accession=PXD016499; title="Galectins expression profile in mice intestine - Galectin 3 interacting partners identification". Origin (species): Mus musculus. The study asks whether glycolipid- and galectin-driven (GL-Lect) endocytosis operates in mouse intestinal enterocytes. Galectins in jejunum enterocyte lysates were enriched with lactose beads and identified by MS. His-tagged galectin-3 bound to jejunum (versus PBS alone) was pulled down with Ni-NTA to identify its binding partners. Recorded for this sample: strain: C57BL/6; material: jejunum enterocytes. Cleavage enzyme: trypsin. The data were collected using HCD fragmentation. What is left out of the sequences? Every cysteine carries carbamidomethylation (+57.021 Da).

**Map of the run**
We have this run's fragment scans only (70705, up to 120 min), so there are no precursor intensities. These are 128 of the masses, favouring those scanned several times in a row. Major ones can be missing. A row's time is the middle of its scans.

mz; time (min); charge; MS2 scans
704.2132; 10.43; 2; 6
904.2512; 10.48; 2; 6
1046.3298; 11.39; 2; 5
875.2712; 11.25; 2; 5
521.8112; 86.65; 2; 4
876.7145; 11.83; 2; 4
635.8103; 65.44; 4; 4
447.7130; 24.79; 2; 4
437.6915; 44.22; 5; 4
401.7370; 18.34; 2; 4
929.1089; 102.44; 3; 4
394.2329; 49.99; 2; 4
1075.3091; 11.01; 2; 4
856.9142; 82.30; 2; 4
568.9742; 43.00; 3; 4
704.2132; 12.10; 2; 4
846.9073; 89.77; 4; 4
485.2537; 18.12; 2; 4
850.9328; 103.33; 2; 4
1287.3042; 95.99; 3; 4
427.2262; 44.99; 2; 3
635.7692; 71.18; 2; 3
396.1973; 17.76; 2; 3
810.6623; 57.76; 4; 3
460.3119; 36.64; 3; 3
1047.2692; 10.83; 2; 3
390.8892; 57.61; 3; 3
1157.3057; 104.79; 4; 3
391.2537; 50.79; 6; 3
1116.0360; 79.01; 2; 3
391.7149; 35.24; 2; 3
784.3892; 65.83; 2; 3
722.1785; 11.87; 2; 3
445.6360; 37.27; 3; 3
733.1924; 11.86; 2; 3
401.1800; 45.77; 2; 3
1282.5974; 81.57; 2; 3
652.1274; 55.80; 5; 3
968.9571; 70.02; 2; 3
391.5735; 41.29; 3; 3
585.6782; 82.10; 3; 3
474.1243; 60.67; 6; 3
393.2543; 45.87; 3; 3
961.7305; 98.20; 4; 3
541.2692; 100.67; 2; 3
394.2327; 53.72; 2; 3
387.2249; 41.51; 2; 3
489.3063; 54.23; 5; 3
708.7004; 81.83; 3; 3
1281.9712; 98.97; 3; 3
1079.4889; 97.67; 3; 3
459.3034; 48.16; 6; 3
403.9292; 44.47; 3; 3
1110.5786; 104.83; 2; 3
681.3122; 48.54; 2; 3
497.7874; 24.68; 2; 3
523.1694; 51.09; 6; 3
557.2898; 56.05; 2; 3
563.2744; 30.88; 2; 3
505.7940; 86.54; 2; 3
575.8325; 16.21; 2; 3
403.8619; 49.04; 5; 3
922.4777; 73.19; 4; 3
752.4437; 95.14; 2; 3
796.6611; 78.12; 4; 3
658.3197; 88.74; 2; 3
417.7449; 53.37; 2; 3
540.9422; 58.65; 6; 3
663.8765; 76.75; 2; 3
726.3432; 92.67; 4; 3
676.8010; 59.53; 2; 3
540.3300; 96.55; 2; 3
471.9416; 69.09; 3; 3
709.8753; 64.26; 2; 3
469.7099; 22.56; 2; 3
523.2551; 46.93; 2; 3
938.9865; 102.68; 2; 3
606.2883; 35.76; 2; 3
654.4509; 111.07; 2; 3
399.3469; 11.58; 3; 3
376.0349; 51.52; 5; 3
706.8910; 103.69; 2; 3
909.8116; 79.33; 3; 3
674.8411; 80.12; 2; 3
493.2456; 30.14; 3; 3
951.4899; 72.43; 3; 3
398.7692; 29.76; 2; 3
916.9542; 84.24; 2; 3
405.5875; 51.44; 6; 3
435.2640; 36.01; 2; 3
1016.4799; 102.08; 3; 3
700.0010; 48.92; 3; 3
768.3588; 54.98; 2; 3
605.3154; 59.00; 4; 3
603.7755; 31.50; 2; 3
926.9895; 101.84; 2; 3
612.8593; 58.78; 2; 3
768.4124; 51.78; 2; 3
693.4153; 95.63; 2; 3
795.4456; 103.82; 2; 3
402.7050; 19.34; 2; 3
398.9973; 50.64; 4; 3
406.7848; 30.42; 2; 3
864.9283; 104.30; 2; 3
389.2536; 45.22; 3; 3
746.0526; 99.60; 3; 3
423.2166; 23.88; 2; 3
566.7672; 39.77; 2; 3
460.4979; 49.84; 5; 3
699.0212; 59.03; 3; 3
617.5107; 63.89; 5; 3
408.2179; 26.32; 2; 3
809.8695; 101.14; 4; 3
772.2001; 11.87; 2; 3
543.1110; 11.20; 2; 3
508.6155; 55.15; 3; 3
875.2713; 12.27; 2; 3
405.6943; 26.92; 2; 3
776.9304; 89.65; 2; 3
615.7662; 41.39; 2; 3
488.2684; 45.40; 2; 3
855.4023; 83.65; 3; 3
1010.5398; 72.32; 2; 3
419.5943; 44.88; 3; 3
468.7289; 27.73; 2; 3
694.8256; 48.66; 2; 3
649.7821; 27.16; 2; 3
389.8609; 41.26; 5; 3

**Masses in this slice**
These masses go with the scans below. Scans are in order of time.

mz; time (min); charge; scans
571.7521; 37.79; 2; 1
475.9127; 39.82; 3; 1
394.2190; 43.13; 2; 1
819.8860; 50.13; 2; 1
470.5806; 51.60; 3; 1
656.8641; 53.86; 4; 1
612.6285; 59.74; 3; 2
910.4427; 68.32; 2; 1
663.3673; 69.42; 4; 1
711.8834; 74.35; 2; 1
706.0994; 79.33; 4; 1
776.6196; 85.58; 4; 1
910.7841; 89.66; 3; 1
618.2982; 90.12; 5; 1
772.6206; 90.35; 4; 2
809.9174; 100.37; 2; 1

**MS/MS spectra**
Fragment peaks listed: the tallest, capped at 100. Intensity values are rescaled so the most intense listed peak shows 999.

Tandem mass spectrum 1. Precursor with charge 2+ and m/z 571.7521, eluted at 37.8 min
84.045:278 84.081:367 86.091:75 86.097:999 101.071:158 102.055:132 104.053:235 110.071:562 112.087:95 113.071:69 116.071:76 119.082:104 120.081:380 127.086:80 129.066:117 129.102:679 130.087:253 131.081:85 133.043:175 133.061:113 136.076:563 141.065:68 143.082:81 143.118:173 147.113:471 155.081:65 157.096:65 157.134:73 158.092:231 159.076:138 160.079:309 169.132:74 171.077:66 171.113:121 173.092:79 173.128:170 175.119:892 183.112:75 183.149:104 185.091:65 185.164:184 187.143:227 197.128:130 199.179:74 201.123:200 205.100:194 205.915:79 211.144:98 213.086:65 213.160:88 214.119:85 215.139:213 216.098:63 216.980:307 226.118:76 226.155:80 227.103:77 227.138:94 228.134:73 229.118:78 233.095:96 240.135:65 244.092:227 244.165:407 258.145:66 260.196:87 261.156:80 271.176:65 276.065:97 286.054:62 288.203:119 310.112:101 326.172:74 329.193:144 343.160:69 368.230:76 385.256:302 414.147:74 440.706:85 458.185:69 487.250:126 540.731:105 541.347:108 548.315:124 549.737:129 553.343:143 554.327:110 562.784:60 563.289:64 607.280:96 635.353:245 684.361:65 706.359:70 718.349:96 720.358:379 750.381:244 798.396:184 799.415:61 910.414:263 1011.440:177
Ion assignments:
m/z 175.119: y1 +R
m/z 288.203: y2 +I
m/z 385.256: y3 +P
m/z 548.315: y4 +Y
m/z 635.353: y5 +S
m/z 750.381: y6 +D
m/z 910.414: y7 +C
m/z 1011.440: y8 +T
m/z 233.095: b2 +MT
m/z 158.092: y1-NH3
m/z 271.176: y2-NH3
m/z 368.230: y3-NH3
m/z 205.100: a2
m/z 86.097: immonium L/I
m/z 104.053: immonium M
m/z 112.087: immonium R-NH3
m/z 133.043: immonium C(cam)
m/z 136.076: immonium Y
Best match: MTCDSYPIR (prob. 0.99)

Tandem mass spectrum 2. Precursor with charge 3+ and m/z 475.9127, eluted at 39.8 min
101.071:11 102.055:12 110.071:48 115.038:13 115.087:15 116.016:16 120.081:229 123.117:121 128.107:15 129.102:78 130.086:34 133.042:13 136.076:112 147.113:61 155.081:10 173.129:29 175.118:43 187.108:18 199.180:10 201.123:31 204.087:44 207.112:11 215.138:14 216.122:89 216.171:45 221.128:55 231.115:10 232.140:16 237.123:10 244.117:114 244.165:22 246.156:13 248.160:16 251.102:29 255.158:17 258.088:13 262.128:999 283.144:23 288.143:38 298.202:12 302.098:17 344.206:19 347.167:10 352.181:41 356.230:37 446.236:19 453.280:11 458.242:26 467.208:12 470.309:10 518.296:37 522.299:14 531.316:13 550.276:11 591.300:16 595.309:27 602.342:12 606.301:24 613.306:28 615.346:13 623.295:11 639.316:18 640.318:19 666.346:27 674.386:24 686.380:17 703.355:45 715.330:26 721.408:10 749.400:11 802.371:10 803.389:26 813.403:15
Ion assignments:
m/z 147.113: y1 +K
m/z 248.160: y2 +T
m/z 595.309: y5 +SM(+15.99)L
m/z 666.346: y6 +A
m/z 813.403: y7 +F
m/z 356.230: b3 +KQV
m/z 453.280: b4 +P
m/z 613.306: b5 +C
m/z 640.318: b11 2+
m/z 129.102: y1-H2O
m/z 130.086: y1-NH3
m/z 120.081: b2-H2O 2+
m/z 101.071: immonium Q
m/z 133.042: immonium C(cam)
Best match: KQVPCFASM(+15.99)LTK (prob. 0.99)

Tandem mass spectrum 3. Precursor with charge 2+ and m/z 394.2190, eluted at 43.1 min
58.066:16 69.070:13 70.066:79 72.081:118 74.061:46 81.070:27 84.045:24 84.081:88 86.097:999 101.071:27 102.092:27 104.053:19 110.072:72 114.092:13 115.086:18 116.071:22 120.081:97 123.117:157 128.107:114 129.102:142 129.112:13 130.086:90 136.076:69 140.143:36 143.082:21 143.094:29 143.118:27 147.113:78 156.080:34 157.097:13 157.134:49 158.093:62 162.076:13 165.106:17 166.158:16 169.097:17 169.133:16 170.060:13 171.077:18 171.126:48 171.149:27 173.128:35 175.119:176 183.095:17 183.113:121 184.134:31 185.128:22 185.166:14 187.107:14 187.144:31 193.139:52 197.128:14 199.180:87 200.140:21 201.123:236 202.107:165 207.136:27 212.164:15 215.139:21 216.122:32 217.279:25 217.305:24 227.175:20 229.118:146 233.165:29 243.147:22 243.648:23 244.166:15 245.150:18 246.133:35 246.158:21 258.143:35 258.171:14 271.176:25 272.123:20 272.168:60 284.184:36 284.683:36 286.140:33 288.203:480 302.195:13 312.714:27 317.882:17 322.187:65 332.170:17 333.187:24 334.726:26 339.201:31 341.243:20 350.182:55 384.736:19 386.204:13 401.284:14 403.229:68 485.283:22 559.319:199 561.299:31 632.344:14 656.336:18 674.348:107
Ion assignments:
m/z 175.119: y1 +R
m/z 288.203: y2 +L
m/z 403.229: y3 +D
m/z 559.319: y5 +GV
m/z 674.348: y6 +D
m/z 229.118: b2 +LD
m/z 286.140: b3 +G
m/z 158.093: y1-NH3
m/z 271.176: y2-NH3
m/z 386.204: y3-NH3
m/z 656.336: y6-H2O
m/z 201.123: a2
m/z 258.143: a3
m/z 129.102: internal GV-CO
m/z 157.097: internal GV
m/z 272.123: internal DGV
m/z 72.081: immonium V
m/z 86.097: immonium L/I
m/z 129.112: immonium R
Best match: LDGVDLR (prob. 0.95)

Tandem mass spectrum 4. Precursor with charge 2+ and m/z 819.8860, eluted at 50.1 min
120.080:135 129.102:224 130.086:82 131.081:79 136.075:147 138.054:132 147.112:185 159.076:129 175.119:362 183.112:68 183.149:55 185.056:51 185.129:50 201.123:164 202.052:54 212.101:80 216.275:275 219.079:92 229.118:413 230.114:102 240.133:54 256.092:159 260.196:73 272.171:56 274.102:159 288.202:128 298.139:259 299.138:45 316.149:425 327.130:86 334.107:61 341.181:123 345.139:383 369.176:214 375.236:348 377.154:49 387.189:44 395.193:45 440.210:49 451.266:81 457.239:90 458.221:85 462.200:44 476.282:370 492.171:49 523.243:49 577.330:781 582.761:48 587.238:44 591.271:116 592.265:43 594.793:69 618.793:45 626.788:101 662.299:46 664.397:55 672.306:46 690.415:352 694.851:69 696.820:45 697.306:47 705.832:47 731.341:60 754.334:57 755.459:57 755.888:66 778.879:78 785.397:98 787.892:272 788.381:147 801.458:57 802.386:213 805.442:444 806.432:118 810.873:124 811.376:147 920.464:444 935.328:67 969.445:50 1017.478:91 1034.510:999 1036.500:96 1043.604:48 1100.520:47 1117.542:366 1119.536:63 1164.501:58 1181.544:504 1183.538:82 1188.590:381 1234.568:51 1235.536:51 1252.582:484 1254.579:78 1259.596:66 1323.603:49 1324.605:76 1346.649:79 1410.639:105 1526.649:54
Ion assignments:
m/z 175.119: y1 +R
m/z 288.202: y2 +L
m/z 375.236: y3 +S
m/z 476.282: y4 +T
m/z 577.330: y5 +T
m/z 690.415: y6 +I
m/z 805.442: y7 +D
m/z 920.464: y8 +D
m/z 1034.510: y9 +N
m/z 1181.544: y10 +M(+15.99)
m/z 591.271: y10 2+
m/z 1252.582: y11 +A
m/z 626.788: y11 2+
m/z 1323.603: y12 +A
m/z 1410.639: y13 +S
m/z 705.832: y13 2+
m/z 229.118: b2 +ID
m/z 316.149: b3 +S
m/z 387.189: b4 +A
m/z 458.221: b5 +A
m/z 1017.478: y9-NH3
m/z 1117.542: y10-CH4SO
m/z 582.761: y10-NH3 2+
m/z 1188.590: y11-CH4SO
m/z 1234.568: y11-H2O
m/z 594.793: y11-CH4SO 2+
m/z 1346.649: y13-CH4SO
m/z 696.820: y13-H2O 2+
m/z 697.306: y13-NH3 2+
m/z 754.334: y14-H2O 2+
m/z 298.139: b3-H2O
m/z 369.176: b4-H2O
m/z 440.210: b5-H2O
m/z 201.123: a2
m/z 810.873: precursor-H2O 2+
m/z 811.376: precursor-NH3 2+
m/z 131.081: internal SA-CO
m/z 159.076: internal SA
m/z 212.101: internal SAA-H2O
m/z 219.079: internal AM(+15.99)
m/z 230.114: internal SAA
m/z 256.092: internal DSA-H2O
m/z 274.102: internal DSA
m/z 345.139: internal DSAA
m/z 1324.605: y12 M+1
Best match: IDSAAM(+15.99)NDDITTSLR (prob. 0.99)

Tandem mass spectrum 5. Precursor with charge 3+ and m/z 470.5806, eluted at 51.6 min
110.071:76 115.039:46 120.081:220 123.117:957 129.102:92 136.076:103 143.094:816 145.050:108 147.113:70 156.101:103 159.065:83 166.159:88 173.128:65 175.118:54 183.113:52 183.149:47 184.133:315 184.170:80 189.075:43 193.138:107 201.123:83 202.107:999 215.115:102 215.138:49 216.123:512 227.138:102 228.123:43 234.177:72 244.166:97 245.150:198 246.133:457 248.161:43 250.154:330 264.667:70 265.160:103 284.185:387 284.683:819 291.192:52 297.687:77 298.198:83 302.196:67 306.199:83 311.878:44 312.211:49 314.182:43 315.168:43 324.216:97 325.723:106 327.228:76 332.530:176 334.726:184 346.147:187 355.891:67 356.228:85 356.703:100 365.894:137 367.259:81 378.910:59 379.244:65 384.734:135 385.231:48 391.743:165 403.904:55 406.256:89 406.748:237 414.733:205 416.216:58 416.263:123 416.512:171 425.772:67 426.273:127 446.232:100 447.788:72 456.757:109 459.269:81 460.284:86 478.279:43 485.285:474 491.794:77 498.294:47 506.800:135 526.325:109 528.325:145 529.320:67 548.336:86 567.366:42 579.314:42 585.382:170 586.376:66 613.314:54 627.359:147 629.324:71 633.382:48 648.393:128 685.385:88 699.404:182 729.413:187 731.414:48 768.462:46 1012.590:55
Against scan 2, the neutral mass is about 16.00 Da lighter. Recurring here: scan 2's b3, b5, y1 and y2. Moved by the same mass: scan 2's y5 to 579.314.
Ion assignments:
m/z 147.113: y1 +K
m/z 248.161: y2 +T
m/z 579.314: y5 +SML
m/z 356.228: b3 +KQV
m/z 613.314: b5 +PC
m/z 416.216: b7 2+ +FA
m/z 129.102: y1-H2O
m/z 120.081: b2-H2O 2+
Best match: KQVPCFASMLTK (prob. 0.90)

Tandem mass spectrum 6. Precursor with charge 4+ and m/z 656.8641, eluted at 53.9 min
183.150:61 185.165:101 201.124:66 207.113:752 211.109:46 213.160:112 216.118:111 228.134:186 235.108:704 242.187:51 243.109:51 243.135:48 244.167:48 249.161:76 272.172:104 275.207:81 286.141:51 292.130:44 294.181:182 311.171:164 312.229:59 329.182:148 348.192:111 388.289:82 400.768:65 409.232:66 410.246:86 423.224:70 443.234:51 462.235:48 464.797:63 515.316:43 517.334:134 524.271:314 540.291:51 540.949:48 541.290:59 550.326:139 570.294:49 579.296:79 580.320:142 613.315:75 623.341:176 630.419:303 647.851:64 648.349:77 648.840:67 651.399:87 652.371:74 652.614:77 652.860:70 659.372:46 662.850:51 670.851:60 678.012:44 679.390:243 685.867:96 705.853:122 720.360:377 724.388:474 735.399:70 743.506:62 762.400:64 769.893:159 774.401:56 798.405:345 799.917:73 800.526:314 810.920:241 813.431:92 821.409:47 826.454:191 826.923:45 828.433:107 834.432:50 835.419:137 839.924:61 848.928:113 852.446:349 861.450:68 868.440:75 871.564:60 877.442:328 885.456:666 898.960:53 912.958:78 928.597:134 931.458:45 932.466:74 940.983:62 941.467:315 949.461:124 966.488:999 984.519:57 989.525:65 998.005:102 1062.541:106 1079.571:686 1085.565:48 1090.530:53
Ion assignments:
m/z 275.207: y2 +KK
m/z 388.289: y3 +I
m/z 517.334: y4 +E
m/z 630.419: y5 +L
m/z 743.506: y6 +L
m/z 800.526: y7 +G
m/z 400.768: y7 2+
m/z 871.564: y8 +A
m/z 928.597: y9 +G
m/z 464.797: y9 2+
m/z 515.316: y10 2+ +T
m/z 648.349: y18 3+
m/z 213.160: b2 +IV
m/z 662.850: b11 2+
m/z 720.360: b12 2+ +D
m/z 769.893: b13 2+ +V
m/z 798.405: b14 2+ +G
m/z 848.928: b15 2+ +T
m/z 877.442: b16 2+ +G
m/z 912.958: b17 2+ +A
m/z 941.467: b18 2+ +G
m/z 998.005: b19 2+ +L
m/z 839.924: b15-H2O 2+
m/z 868.440: b16-H2O 2+
m/z 932.466: b18-H2O 2+
m/z 185.165: a2
m/z 652.371: precursor-H2O 4+
m/z 652.614: precursor-NH3 4+
m/z 652.860: precursor-NH3 4+ M+1
Best match: IVSRPEELREDDVGTGAGLLEIKK (prob. 0.99)
Likely interfering peptide: AYLNQTVTEFK/2 at m/z 657.34, with b2 235.108, y2 294.181, b3 348.192, y3 423.224, b4 462.235, y4 524.271, y5 623.341, y6 724.388, y7 852.446, y8 966.488, y9 1079.571

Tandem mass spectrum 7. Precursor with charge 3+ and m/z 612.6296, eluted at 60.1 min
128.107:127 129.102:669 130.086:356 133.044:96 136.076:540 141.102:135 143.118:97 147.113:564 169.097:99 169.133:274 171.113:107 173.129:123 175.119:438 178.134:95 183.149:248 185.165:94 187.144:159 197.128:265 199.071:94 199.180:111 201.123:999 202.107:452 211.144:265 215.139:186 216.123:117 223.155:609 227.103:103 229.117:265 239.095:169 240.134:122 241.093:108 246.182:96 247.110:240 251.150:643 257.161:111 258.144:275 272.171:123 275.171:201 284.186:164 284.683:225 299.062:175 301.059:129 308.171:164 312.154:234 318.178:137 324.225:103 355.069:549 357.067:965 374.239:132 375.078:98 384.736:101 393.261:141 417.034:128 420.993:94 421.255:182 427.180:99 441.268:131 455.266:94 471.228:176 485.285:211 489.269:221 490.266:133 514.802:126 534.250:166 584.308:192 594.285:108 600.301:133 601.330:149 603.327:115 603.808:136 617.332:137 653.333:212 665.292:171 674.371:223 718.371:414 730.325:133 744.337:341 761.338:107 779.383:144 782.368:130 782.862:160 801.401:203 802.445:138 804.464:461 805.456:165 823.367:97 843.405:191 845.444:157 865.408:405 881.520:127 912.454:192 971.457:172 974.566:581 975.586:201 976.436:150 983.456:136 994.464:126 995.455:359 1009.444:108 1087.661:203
Ion assignments:
m/z 147.113: y1 +K
m/z 275.171: y2 +Q
m/z 374.239: y3 +V
m/z 489.269: y4 +D
m/z 617.332: y5 +Q
m/z 718.371: y6 +T
m/z 865.408: y7 +M(+15.99)
m/z 211.144: b2 +LP
m/z 324.225: b3 +L
m/z 455.266: b4 +M
m/z 584.308: b5 +E
m/z 744.337: b6 +C
m/z 843.405: b7 +V
m/z 971.457: b8 +Q
m/z 129.102: y1-H2O
m/z 130.086: y1-NH3
m/z 257.161: y2-H2O
m/z 258.144: y2-NH3
m/z 600.301: y5-NH3
m/z 976.436: y8-NH3
m/z 183.149: a2
m/z 471.228: internal PLME
m/z 730.325: internal PLMECV
m/z 133.044: immonium C(cam)
Best match: LPLMECVQM(+15.99)TQDVQK (prob. 0.99)
Likely interfering peptide: HLGLPVFNTVK/2 at m/z 612.86, with y2 246.182, b2 251.150, b3 308.171, b4 421.255, y7 804.464, y9 974.566

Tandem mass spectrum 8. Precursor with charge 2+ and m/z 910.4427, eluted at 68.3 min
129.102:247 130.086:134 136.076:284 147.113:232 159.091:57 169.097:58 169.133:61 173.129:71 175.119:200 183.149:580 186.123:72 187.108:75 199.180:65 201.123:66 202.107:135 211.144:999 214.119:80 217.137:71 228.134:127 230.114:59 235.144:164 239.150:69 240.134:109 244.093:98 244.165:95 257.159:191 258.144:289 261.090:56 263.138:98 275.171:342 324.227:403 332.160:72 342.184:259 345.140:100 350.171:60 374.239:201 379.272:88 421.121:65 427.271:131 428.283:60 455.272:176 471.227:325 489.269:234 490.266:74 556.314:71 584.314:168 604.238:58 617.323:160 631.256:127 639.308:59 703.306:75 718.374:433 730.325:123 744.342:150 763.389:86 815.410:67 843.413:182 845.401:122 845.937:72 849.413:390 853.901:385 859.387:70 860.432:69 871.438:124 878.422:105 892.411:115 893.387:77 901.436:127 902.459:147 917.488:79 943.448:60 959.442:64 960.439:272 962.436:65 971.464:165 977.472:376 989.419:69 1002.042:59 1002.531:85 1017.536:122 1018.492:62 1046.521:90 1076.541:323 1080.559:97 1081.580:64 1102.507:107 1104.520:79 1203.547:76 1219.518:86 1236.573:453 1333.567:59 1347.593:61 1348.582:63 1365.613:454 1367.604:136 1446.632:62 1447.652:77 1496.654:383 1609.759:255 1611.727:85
Against scan 7, this peptide measures about 16.00 Da lighter. Shared peaks include scan 7's b7, b8, y1, y2, y3, y4, y5 and y6. Moved by the same mass: that scan's y7 to 849.413.
Ion assignments:
m/z 147.113: y1 +K
m/z 275.171: y2 +Q
m/z 374.239: y3 +V
m/z 489.269: y4 +D
m/z 617.323: y5 +Q
m/z 718.374: y6 +T
m/z 849.413: y7 +M
m/z 977.472: y8 +Q
m/z 1076.541: y9 +V
m/z 1236.573: y10 +C
m/z 1365.613: y11 +E
m/z 1496.654: y12 +M
m/z 853.901: y14 2+ +PL
m/z 211.144: b2 +LP
m/z 324.227: b3 +L
m/z 455.272: b4 +M
m/z 584.314: b5 +E
m/z 744.342: b6 +C
m/z 843.413: b7 +V
m/z 971.464: b8 +Q
m/z 1102.507: b9 +M
m/z 1203.547: b10 +T
m/z 1446.632: b12 +QD
m/z 129.102: y1-H2O
m/z 130.086: y1-NH3
m/z 257.159: y2-H2O
m/z 258.144: y2-NH3
m/z 960.439: y8-NH3
m/z 1347.593: y11-H2O
m/z 1348.582: y11-NH3
m/z 183.149: a2
m/z 427.271: a4
m/z 556.314: a5
m/z 815.410: a7
m/z 901.436: precursor-H2O 2+
m/z 228.134: internal VQ
m/z 230.114: internal TQ
m/z 244.093: internal QD
m/z 261.090: internal ME
m/z 342.184: internal PLM
m/z 345.140: internal TQD
m/z 421.121: internal MEC
m/z 471.227: internal PLME
m/z 631.256: internal PLMEC
m/z 730.325: internal PLMECV
Best match: LPLMECVQMTQDVQK (prob. 0.99)

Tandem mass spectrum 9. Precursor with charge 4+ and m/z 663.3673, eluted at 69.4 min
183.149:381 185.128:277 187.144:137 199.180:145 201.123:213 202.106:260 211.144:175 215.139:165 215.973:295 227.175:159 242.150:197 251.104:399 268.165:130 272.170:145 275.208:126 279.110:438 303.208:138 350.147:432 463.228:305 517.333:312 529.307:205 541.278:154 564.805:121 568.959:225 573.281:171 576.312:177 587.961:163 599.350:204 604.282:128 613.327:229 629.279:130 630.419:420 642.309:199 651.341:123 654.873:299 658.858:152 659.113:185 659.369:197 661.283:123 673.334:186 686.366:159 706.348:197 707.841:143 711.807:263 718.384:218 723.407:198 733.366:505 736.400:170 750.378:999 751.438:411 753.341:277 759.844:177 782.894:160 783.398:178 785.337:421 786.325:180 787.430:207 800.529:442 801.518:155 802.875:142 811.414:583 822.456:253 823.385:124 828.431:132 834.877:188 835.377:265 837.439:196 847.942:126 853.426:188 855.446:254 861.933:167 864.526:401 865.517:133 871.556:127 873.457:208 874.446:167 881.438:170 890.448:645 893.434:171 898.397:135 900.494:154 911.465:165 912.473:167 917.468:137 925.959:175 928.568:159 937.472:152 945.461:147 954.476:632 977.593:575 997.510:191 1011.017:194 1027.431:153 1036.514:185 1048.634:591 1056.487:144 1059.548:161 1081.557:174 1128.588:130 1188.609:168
Ion assignments: nothing assigned
Best match: unassigned

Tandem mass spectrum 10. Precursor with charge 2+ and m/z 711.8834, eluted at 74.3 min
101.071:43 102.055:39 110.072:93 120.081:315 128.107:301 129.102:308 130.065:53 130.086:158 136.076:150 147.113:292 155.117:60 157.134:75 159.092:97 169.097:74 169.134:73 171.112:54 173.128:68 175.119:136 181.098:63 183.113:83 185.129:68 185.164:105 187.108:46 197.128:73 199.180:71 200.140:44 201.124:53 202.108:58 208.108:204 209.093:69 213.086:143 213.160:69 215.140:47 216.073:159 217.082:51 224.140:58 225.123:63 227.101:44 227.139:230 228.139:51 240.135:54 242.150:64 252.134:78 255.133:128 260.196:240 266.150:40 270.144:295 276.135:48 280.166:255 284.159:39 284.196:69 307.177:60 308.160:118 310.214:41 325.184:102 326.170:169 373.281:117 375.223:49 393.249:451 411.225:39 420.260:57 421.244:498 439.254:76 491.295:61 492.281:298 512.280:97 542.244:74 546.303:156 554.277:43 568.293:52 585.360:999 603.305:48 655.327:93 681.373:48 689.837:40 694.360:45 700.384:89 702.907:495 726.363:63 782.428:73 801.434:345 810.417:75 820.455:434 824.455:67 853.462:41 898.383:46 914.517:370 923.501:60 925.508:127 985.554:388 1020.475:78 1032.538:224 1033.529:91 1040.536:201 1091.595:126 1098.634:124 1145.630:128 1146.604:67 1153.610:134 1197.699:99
Ion assignments:
m/z 147.113: y1 +K
m/z 375.223: y3 +LD
m/z 512.280: y4 +H
m/z 824.455: y7 +LAQ
m/z 925.508: y8 +T
m/z 1040.536: y9 +D
m/z 1153.610: y10 +L
m/z 270.144: b2 +(+42.01)-LN
m/z 129.102: y1-H2O
m/z 130.086: y1-NH3
m/z 252.134: b2-H2O
m/z 128.107: a1
m/z 242.150: a2
m/z 101.071: immonium Q
m/z 110.072: immonium H
Best match: (+42.01)-LNLDTLAQHLDK (prob. 0.70)

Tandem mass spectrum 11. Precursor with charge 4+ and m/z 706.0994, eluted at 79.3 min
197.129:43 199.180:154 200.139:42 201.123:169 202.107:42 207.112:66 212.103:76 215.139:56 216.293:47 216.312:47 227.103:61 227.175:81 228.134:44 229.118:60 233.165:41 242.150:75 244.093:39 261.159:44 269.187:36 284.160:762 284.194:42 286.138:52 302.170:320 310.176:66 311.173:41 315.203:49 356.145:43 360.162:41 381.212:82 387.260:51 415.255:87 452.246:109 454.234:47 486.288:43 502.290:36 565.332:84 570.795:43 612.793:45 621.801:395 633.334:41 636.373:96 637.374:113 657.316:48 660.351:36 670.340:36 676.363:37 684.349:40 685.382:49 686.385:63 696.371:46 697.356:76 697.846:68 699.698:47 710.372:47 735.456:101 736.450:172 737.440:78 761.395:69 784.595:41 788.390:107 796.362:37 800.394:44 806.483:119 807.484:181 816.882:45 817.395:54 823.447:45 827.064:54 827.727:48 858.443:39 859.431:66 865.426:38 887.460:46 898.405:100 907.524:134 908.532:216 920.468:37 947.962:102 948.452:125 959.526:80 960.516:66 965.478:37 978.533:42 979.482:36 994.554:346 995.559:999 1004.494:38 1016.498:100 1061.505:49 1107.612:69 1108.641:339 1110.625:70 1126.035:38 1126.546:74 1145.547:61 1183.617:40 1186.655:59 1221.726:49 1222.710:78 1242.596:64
Ion assignments:
m/z 696.371: y6
m/z 859.431: y7 +Y
m/z 816.882: y13 2+
m/z 898.405: y14 2+ +Y
m/z 947.962: y15 2+ +V
m/z 1004.494: y16 2+ +I
m/z 1061.505: y17 2+ +N
m/z 1126.035: y18 2+ +E
m/z 827.064: y20 3+ +DL
m/z 200.139: y2-H2O
m/z 201.123: y2-NH3
m/z 302.170: y3-NH3
m/z 979.482: y8-NH3
m/z 212.103: b3-H2O
m/z 1126.546: y18 2+ M+1
Best match: ATGIDLENIVYYKDETHYFVMTAK (prob. 0.90)
Likely interfering peptide: STLISTAVALAAYK/2 at m/z 704.91, with y2 310.176, y3 381.212, b4 415.255, y4 452.246, y5 565.332, y6 636.373, y9 907.524, y10 994.554

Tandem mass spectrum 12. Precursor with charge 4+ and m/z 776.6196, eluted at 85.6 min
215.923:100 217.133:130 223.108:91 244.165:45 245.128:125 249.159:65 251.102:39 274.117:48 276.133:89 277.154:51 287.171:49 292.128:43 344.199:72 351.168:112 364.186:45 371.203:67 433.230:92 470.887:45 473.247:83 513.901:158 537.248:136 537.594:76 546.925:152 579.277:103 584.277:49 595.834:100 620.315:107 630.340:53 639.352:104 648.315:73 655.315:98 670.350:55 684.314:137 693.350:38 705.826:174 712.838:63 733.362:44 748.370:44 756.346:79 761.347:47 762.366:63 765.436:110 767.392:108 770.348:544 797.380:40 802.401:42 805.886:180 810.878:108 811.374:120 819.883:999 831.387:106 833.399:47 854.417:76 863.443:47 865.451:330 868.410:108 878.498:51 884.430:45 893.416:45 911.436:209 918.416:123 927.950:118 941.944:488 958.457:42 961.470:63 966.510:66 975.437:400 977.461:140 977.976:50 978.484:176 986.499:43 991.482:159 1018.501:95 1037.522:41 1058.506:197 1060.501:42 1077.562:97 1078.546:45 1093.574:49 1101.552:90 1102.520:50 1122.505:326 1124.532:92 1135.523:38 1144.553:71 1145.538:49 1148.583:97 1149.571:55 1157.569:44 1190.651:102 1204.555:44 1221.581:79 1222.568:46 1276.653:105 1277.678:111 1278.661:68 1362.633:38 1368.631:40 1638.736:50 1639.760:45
Ion assignments:
m/z 351.168: y3 +GM(+15.99)K
m/z 537.248: y4 +W
m/z 684.314: y5 +F
m/z 831.387: y6 +F
m/z 918.416: y7 +S
m/z 975.437: y8 +G
m/z 1122.505: y9 +F
m/z 1221.581: y10 +V
m/z 1368.631: y11 +F
m/z 371.203: b3 +DVR
m/z 648.315: b12 2+
m/z 705.826: b13 2+ +D
m/z 470.887: b13 3+
m/z 770.348: b14 2+ +E
m/z 513.901: b14 3+
m/z 819.883: b15 2+ +V
m/z 546.925: b15 3+
m/z 868.410: b16 2+ +P
m/z 579.277: b16 3+
m/z 941.944: b17 2+ +F
m/z 991.482: b18 2+ +V
m/z 287.171: y3-CH4SO
m/z 473.247: y4-CH4SO
m/z 620.315: y5-CH4SO
m/z 854.417: y7-CH4SO
m/z 911.436: y8-CH4SO
m/z 1058.506: y9-CH4SO
m/z 1157.569: y10-CH4SO
m/z 1204.555: y10-NH3
m/z 761.347: b14-H2O 2+
m/z 810.878: b15-H2O 2+
m/z 811.374: b15-NH3 2+
m/z 217.133: internal PF-CO
m/z 245.128: internal PF
m/z 274.117: internal FGS-H2O
m/z 292.128: internal FGS
m/z 344.199: internal VPF
Best match: DVRPPHVNADHGDEVPFVFGSFFWGM(+15.99)K (prob. 0.99)

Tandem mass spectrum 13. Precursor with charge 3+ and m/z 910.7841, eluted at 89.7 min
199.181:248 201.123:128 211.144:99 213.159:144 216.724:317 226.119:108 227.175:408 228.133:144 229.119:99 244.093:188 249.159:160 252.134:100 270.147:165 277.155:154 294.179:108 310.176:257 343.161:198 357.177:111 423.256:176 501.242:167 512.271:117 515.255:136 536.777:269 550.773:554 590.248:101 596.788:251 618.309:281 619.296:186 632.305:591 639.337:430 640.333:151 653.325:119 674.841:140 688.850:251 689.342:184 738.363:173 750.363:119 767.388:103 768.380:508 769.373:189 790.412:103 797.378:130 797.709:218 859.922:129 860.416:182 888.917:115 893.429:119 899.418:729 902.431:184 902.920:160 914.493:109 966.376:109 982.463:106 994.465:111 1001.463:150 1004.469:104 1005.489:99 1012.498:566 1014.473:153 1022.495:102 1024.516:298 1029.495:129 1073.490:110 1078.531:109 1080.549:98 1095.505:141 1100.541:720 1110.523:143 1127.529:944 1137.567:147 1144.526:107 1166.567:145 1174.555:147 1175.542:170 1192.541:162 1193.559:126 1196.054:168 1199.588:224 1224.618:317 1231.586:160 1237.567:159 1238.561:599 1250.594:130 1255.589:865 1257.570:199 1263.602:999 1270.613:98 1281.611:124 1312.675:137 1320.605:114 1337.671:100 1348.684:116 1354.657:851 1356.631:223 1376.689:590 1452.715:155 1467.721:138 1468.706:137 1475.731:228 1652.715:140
Ion assignments:
m/z 310.176: y2 +YK
m/z 423.256: y3 +L
m/z 639.337: y5 +TD
m/z 768.380: y6 +E
m/z 899.418: y7 +M
m/z 1012.498: y8 +L
m/z 1127.529: y9 +D
m/z 1255.589: y10 +Q
m/z 1354.657: y11 +V
m/z 1467.721: y12 +I
m/z 1174.555: y19 2+
m/z 1281.611: y21 2+ +TL
m/z 270.147: b3 +APT
m/z 512.271: b5 +LE
m/z 1001.463: b9
m/z 501.242: b9 2+
m/z 1100.541: b10 +V
m/z 550.773: b10 2+
m/z 1263.602: b11 +Y
m/z 632.305: b11 2+
m/z 1376.689: b12 +I
m/z 688.850: b12 2+
m/z 1475.731: b13 +V
m/z 859.922: b15 2+ +QD
m/z 750.363: y6-H2O
m/z 1237.567: y10-H2O
m/z 1238.561: y10-NH3
m/z 619.296: y10-H2O 2+
m/z 252.134: b3-H2O
m/z 1348.684: a12
m/z 201.123: internal DL-CO
m/z 213.159: internal IV
m/z 228.133: internal VQ
m/z 229.119: internal DL
m/z 244.093: internal QD
m/z 249.159: internal YI-CO
m/z 277.155: internal YI
m/z 343.161: internal VQD
m/z 357.177: internal QDL
m/z 860.416: b15 2+ M+1
Best match: APTLEAM(+15.99)RDVYIVQDLMETDLYK (prob. 0.99)

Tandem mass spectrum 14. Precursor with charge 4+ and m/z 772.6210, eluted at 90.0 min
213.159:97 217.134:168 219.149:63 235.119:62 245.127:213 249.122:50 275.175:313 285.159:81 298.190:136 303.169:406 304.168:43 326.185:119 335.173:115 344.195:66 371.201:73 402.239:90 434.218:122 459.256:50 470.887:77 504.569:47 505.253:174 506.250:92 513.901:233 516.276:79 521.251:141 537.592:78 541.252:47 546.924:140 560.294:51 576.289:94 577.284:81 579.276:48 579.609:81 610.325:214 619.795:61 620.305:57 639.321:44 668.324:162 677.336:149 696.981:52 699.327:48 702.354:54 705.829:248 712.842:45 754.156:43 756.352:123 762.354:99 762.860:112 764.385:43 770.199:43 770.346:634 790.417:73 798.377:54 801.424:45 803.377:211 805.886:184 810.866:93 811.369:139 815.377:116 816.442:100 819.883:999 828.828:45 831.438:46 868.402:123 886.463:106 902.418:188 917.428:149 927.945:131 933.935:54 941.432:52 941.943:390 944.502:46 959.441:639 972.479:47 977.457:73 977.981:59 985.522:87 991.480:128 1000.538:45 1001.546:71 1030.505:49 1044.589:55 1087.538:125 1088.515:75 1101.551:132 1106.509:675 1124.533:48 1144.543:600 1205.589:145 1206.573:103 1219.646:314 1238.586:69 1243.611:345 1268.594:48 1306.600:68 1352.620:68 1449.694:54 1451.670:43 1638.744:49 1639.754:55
Relative to scan 12, this peptide measures about 15.99 Da lighter. The peaks in common include that scan's b14 2+, b14 3+, b15 2+, b15 3+, b16 2+, b16 3+, b17 2+ and b18 2+. Shifted by that mass: that scan's y3 to 335.173, y4 to 521.251, y5 to 668.324, y6 to 815.377, y7 to 902.418.
Ion assignments:
m/z 335.173: y3 +GMK
m/z 521.251: y4 +W
m/z 668.324: y5 +F
m/z 815.377: y6 +F
m/z 902.418: y7 +S
m/z 959.441: y8 +G
m/z 1106.509: y9 +F
m/z 1205.589: y10 +V
m/z 1449.694: y12 +PF
m/z 371.201: b3 +DVR
m/z 702.354: b6 +PPH
m/z 801.424: b7 +V
m/z 1101.551: b10 +NAD
m/z 1238.586: b11 +H
m/z 619.795: b11 2+
m/z 705.829: b13 2+ +GD
m/z 470.887: b13 3+
m/z 770.346: b14 2+ +E
m/z 513.901: b14 3+
m/z 1638.744: b15 +V
m/z 819.883: b15 2+
m/z 546.924: b15 3+
m/z 868.402: b16 2+ +P
m/z 579.276: b16 3+
m/z 941.943: b17 2+ +F
m/z 991.480: b18 2+ +V
m/z 941.432: y8-H2O
m/z 1088.515: y9-H2O
m/z 810.866: b15-H2O 2+
m/z 811.369: b15-NH3 2+
m/z 217.134: internal PF-CO
m/z 235.119: internal PH
m/z 245.127: internal PF
m/z 344.195: internal VPF
m/z 579.609: b16 3+ M+1
m/z 1639.754: b15 M+1
Best match: DVRPPHVNADHGDEVPFVFGSFFWGMK (prob. 0.99)

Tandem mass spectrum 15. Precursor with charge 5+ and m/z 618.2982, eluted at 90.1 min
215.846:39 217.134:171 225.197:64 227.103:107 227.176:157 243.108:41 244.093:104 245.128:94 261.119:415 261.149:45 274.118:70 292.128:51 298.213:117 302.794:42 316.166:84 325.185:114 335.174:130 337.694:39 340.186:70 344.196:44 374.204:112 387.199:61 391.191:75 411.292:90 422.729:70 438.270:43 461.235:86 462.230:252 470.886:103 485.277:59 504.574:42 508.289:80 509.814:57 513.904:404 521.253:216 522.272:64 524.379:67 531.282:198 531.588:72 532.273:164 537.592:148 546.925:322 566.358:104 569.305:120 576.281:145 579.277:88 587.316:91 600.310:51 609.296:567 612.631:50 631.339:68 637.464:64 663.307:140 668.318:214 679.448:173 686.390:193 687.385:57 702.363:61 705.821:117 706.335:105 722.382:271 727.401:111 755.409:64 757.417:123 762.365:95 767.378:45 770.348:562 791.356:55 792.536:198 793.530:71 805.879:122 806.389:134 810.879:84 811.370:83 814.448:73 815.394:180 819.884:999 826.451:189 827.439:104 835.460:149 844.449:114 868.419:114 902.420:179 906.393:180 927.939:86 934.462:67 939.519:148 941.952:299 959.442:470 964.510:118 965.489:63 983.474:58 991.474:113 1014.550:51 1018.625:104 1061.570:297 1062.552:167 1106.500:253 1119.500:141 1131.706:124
The same neutral mass as scan 14, at another charge and at about the same time. The peaks in common include scan 14's b18 2+, y3, y4, y5, y6, y7, y8 and y9.
Ion assignments:
m/z 335.174: y3 +GMK
m/z 521.253: y4 +W
m/z 668.318: y5 +F
m/z 815.394: y6 +F
m/z 902.420: y7 +S
m/z 959.442: y8 +G
m/z 1106.500: y9 +F
m/z 702.363: b6
m/z 705.821: b13 2+
m/z 470.886: b13 3+
m/z 770.348: b14 2+ +E
m/z 513.904: b14 3+
m/z 819.884: b15 2+ +V
m/z 546.925: b15 3+
m/z 868.419: b16 2+ +P
m/z 579.277: b16 3+
m/z 941.952: b17 2+ +F
m/z 991.474: b18 2+ +V
m/z 810.879: b15-H2O 2+
m/z 811.370: b15-NH3 2+
m/z 274.118: internal FGS-H2O
m/z 292.128: internal FGS
m/z 344.196: internal VPF
Best match: DVRPPHVNADHGDEVPFVFGSFFWGMK (prob. 0.99)

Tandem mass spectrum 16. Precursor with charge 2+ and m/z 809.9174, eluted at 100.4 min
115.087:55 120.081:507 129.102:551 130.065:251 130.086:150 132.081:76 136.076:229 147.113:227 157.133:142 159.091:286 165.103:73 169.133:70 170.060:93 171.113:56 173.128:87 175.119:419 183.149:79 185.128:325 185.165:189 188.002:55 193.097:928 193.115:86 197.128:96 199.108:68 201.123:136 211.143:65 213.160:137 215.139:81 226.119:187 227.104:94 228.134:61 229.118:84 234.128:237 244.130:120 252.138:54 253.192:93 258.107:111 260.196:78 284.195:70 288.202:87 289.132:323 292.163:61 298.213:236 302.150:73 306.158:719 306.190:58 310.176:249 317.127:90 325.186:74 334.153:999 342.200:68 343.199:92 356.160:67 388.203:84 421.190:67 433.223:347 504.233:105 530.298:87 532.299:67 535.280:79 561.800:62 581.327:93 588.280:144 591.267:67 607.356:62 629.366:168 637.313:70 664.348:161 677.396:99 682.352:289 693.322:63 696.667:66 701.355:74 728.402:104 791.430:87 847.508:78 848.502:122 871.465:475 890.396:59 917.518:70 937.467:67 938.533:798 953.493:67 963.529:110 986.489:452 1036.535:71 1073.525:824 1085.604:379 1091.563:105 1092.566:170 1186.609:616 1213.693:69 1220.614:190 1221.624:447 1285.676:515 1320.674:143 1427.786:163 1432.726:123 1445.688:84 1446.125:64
Ion assignments:
m/z 175.119: y1 +R
m/z 588.280: y4 +SYY
m/z 701.355: y5 +L
m/z 871.465: y7 +GL
m/z 986.489: y8 +N(+0.98)
m/z 1073.525: y9 +S
m/z 1186.609: y10 +L
m/z 1285.676: y11 +V
m/z 334.153: b2 +WF
m/z 433.223: b3 +V
m/z 306.158: a2
m/z 284.195: internal GLL
m/z 120.081: immonium F
m/z 136.076: immonium Y
m/z 159.091: immonium W
Best match: WFVLSN(+0.98)GLLSYYR (prob. 0.99)

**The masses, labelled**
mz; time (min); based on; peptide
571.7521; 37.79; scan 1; MTCDSYPIR
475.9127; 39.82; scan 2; KQVPCFASM(+15.99)LTK
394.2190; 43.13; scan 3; LDGVDLR
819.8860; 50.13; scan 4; IDSAAM(+15.99)NDDITTSLR
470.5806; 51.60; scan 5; KQVPCFASMLTK
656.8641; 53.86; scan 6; IVSRPEELREDDVGTGAGLLEIKK
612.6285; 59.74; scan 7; LPLMECVQM(+15.99)TQDVQK
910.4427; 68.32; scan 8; LPLMECVQMTQDVQK
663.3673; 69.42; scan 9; no label
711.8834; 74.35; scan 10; (+42.01)-LNLDTLAQHLDK (uncertain)
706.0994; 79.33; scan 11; ATGIDLENIVYYKDETHYFVMTAK
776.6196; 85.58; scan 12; DVRPPHVNADHGDEVPFVFGSFFWGM(+15.99)K
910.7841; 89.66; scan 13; APTLEAM(+15.99)RDVYIVQDLMETDLYK
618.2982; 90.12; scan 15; DVRPPHVNADHGDEVPFVFGSFFWGMK
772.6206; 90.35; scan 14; DVRPPHVNADHGDEVPFVFGSFFWGMK
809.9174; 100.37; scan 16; WFVLSN(+0.98)GLLSYYR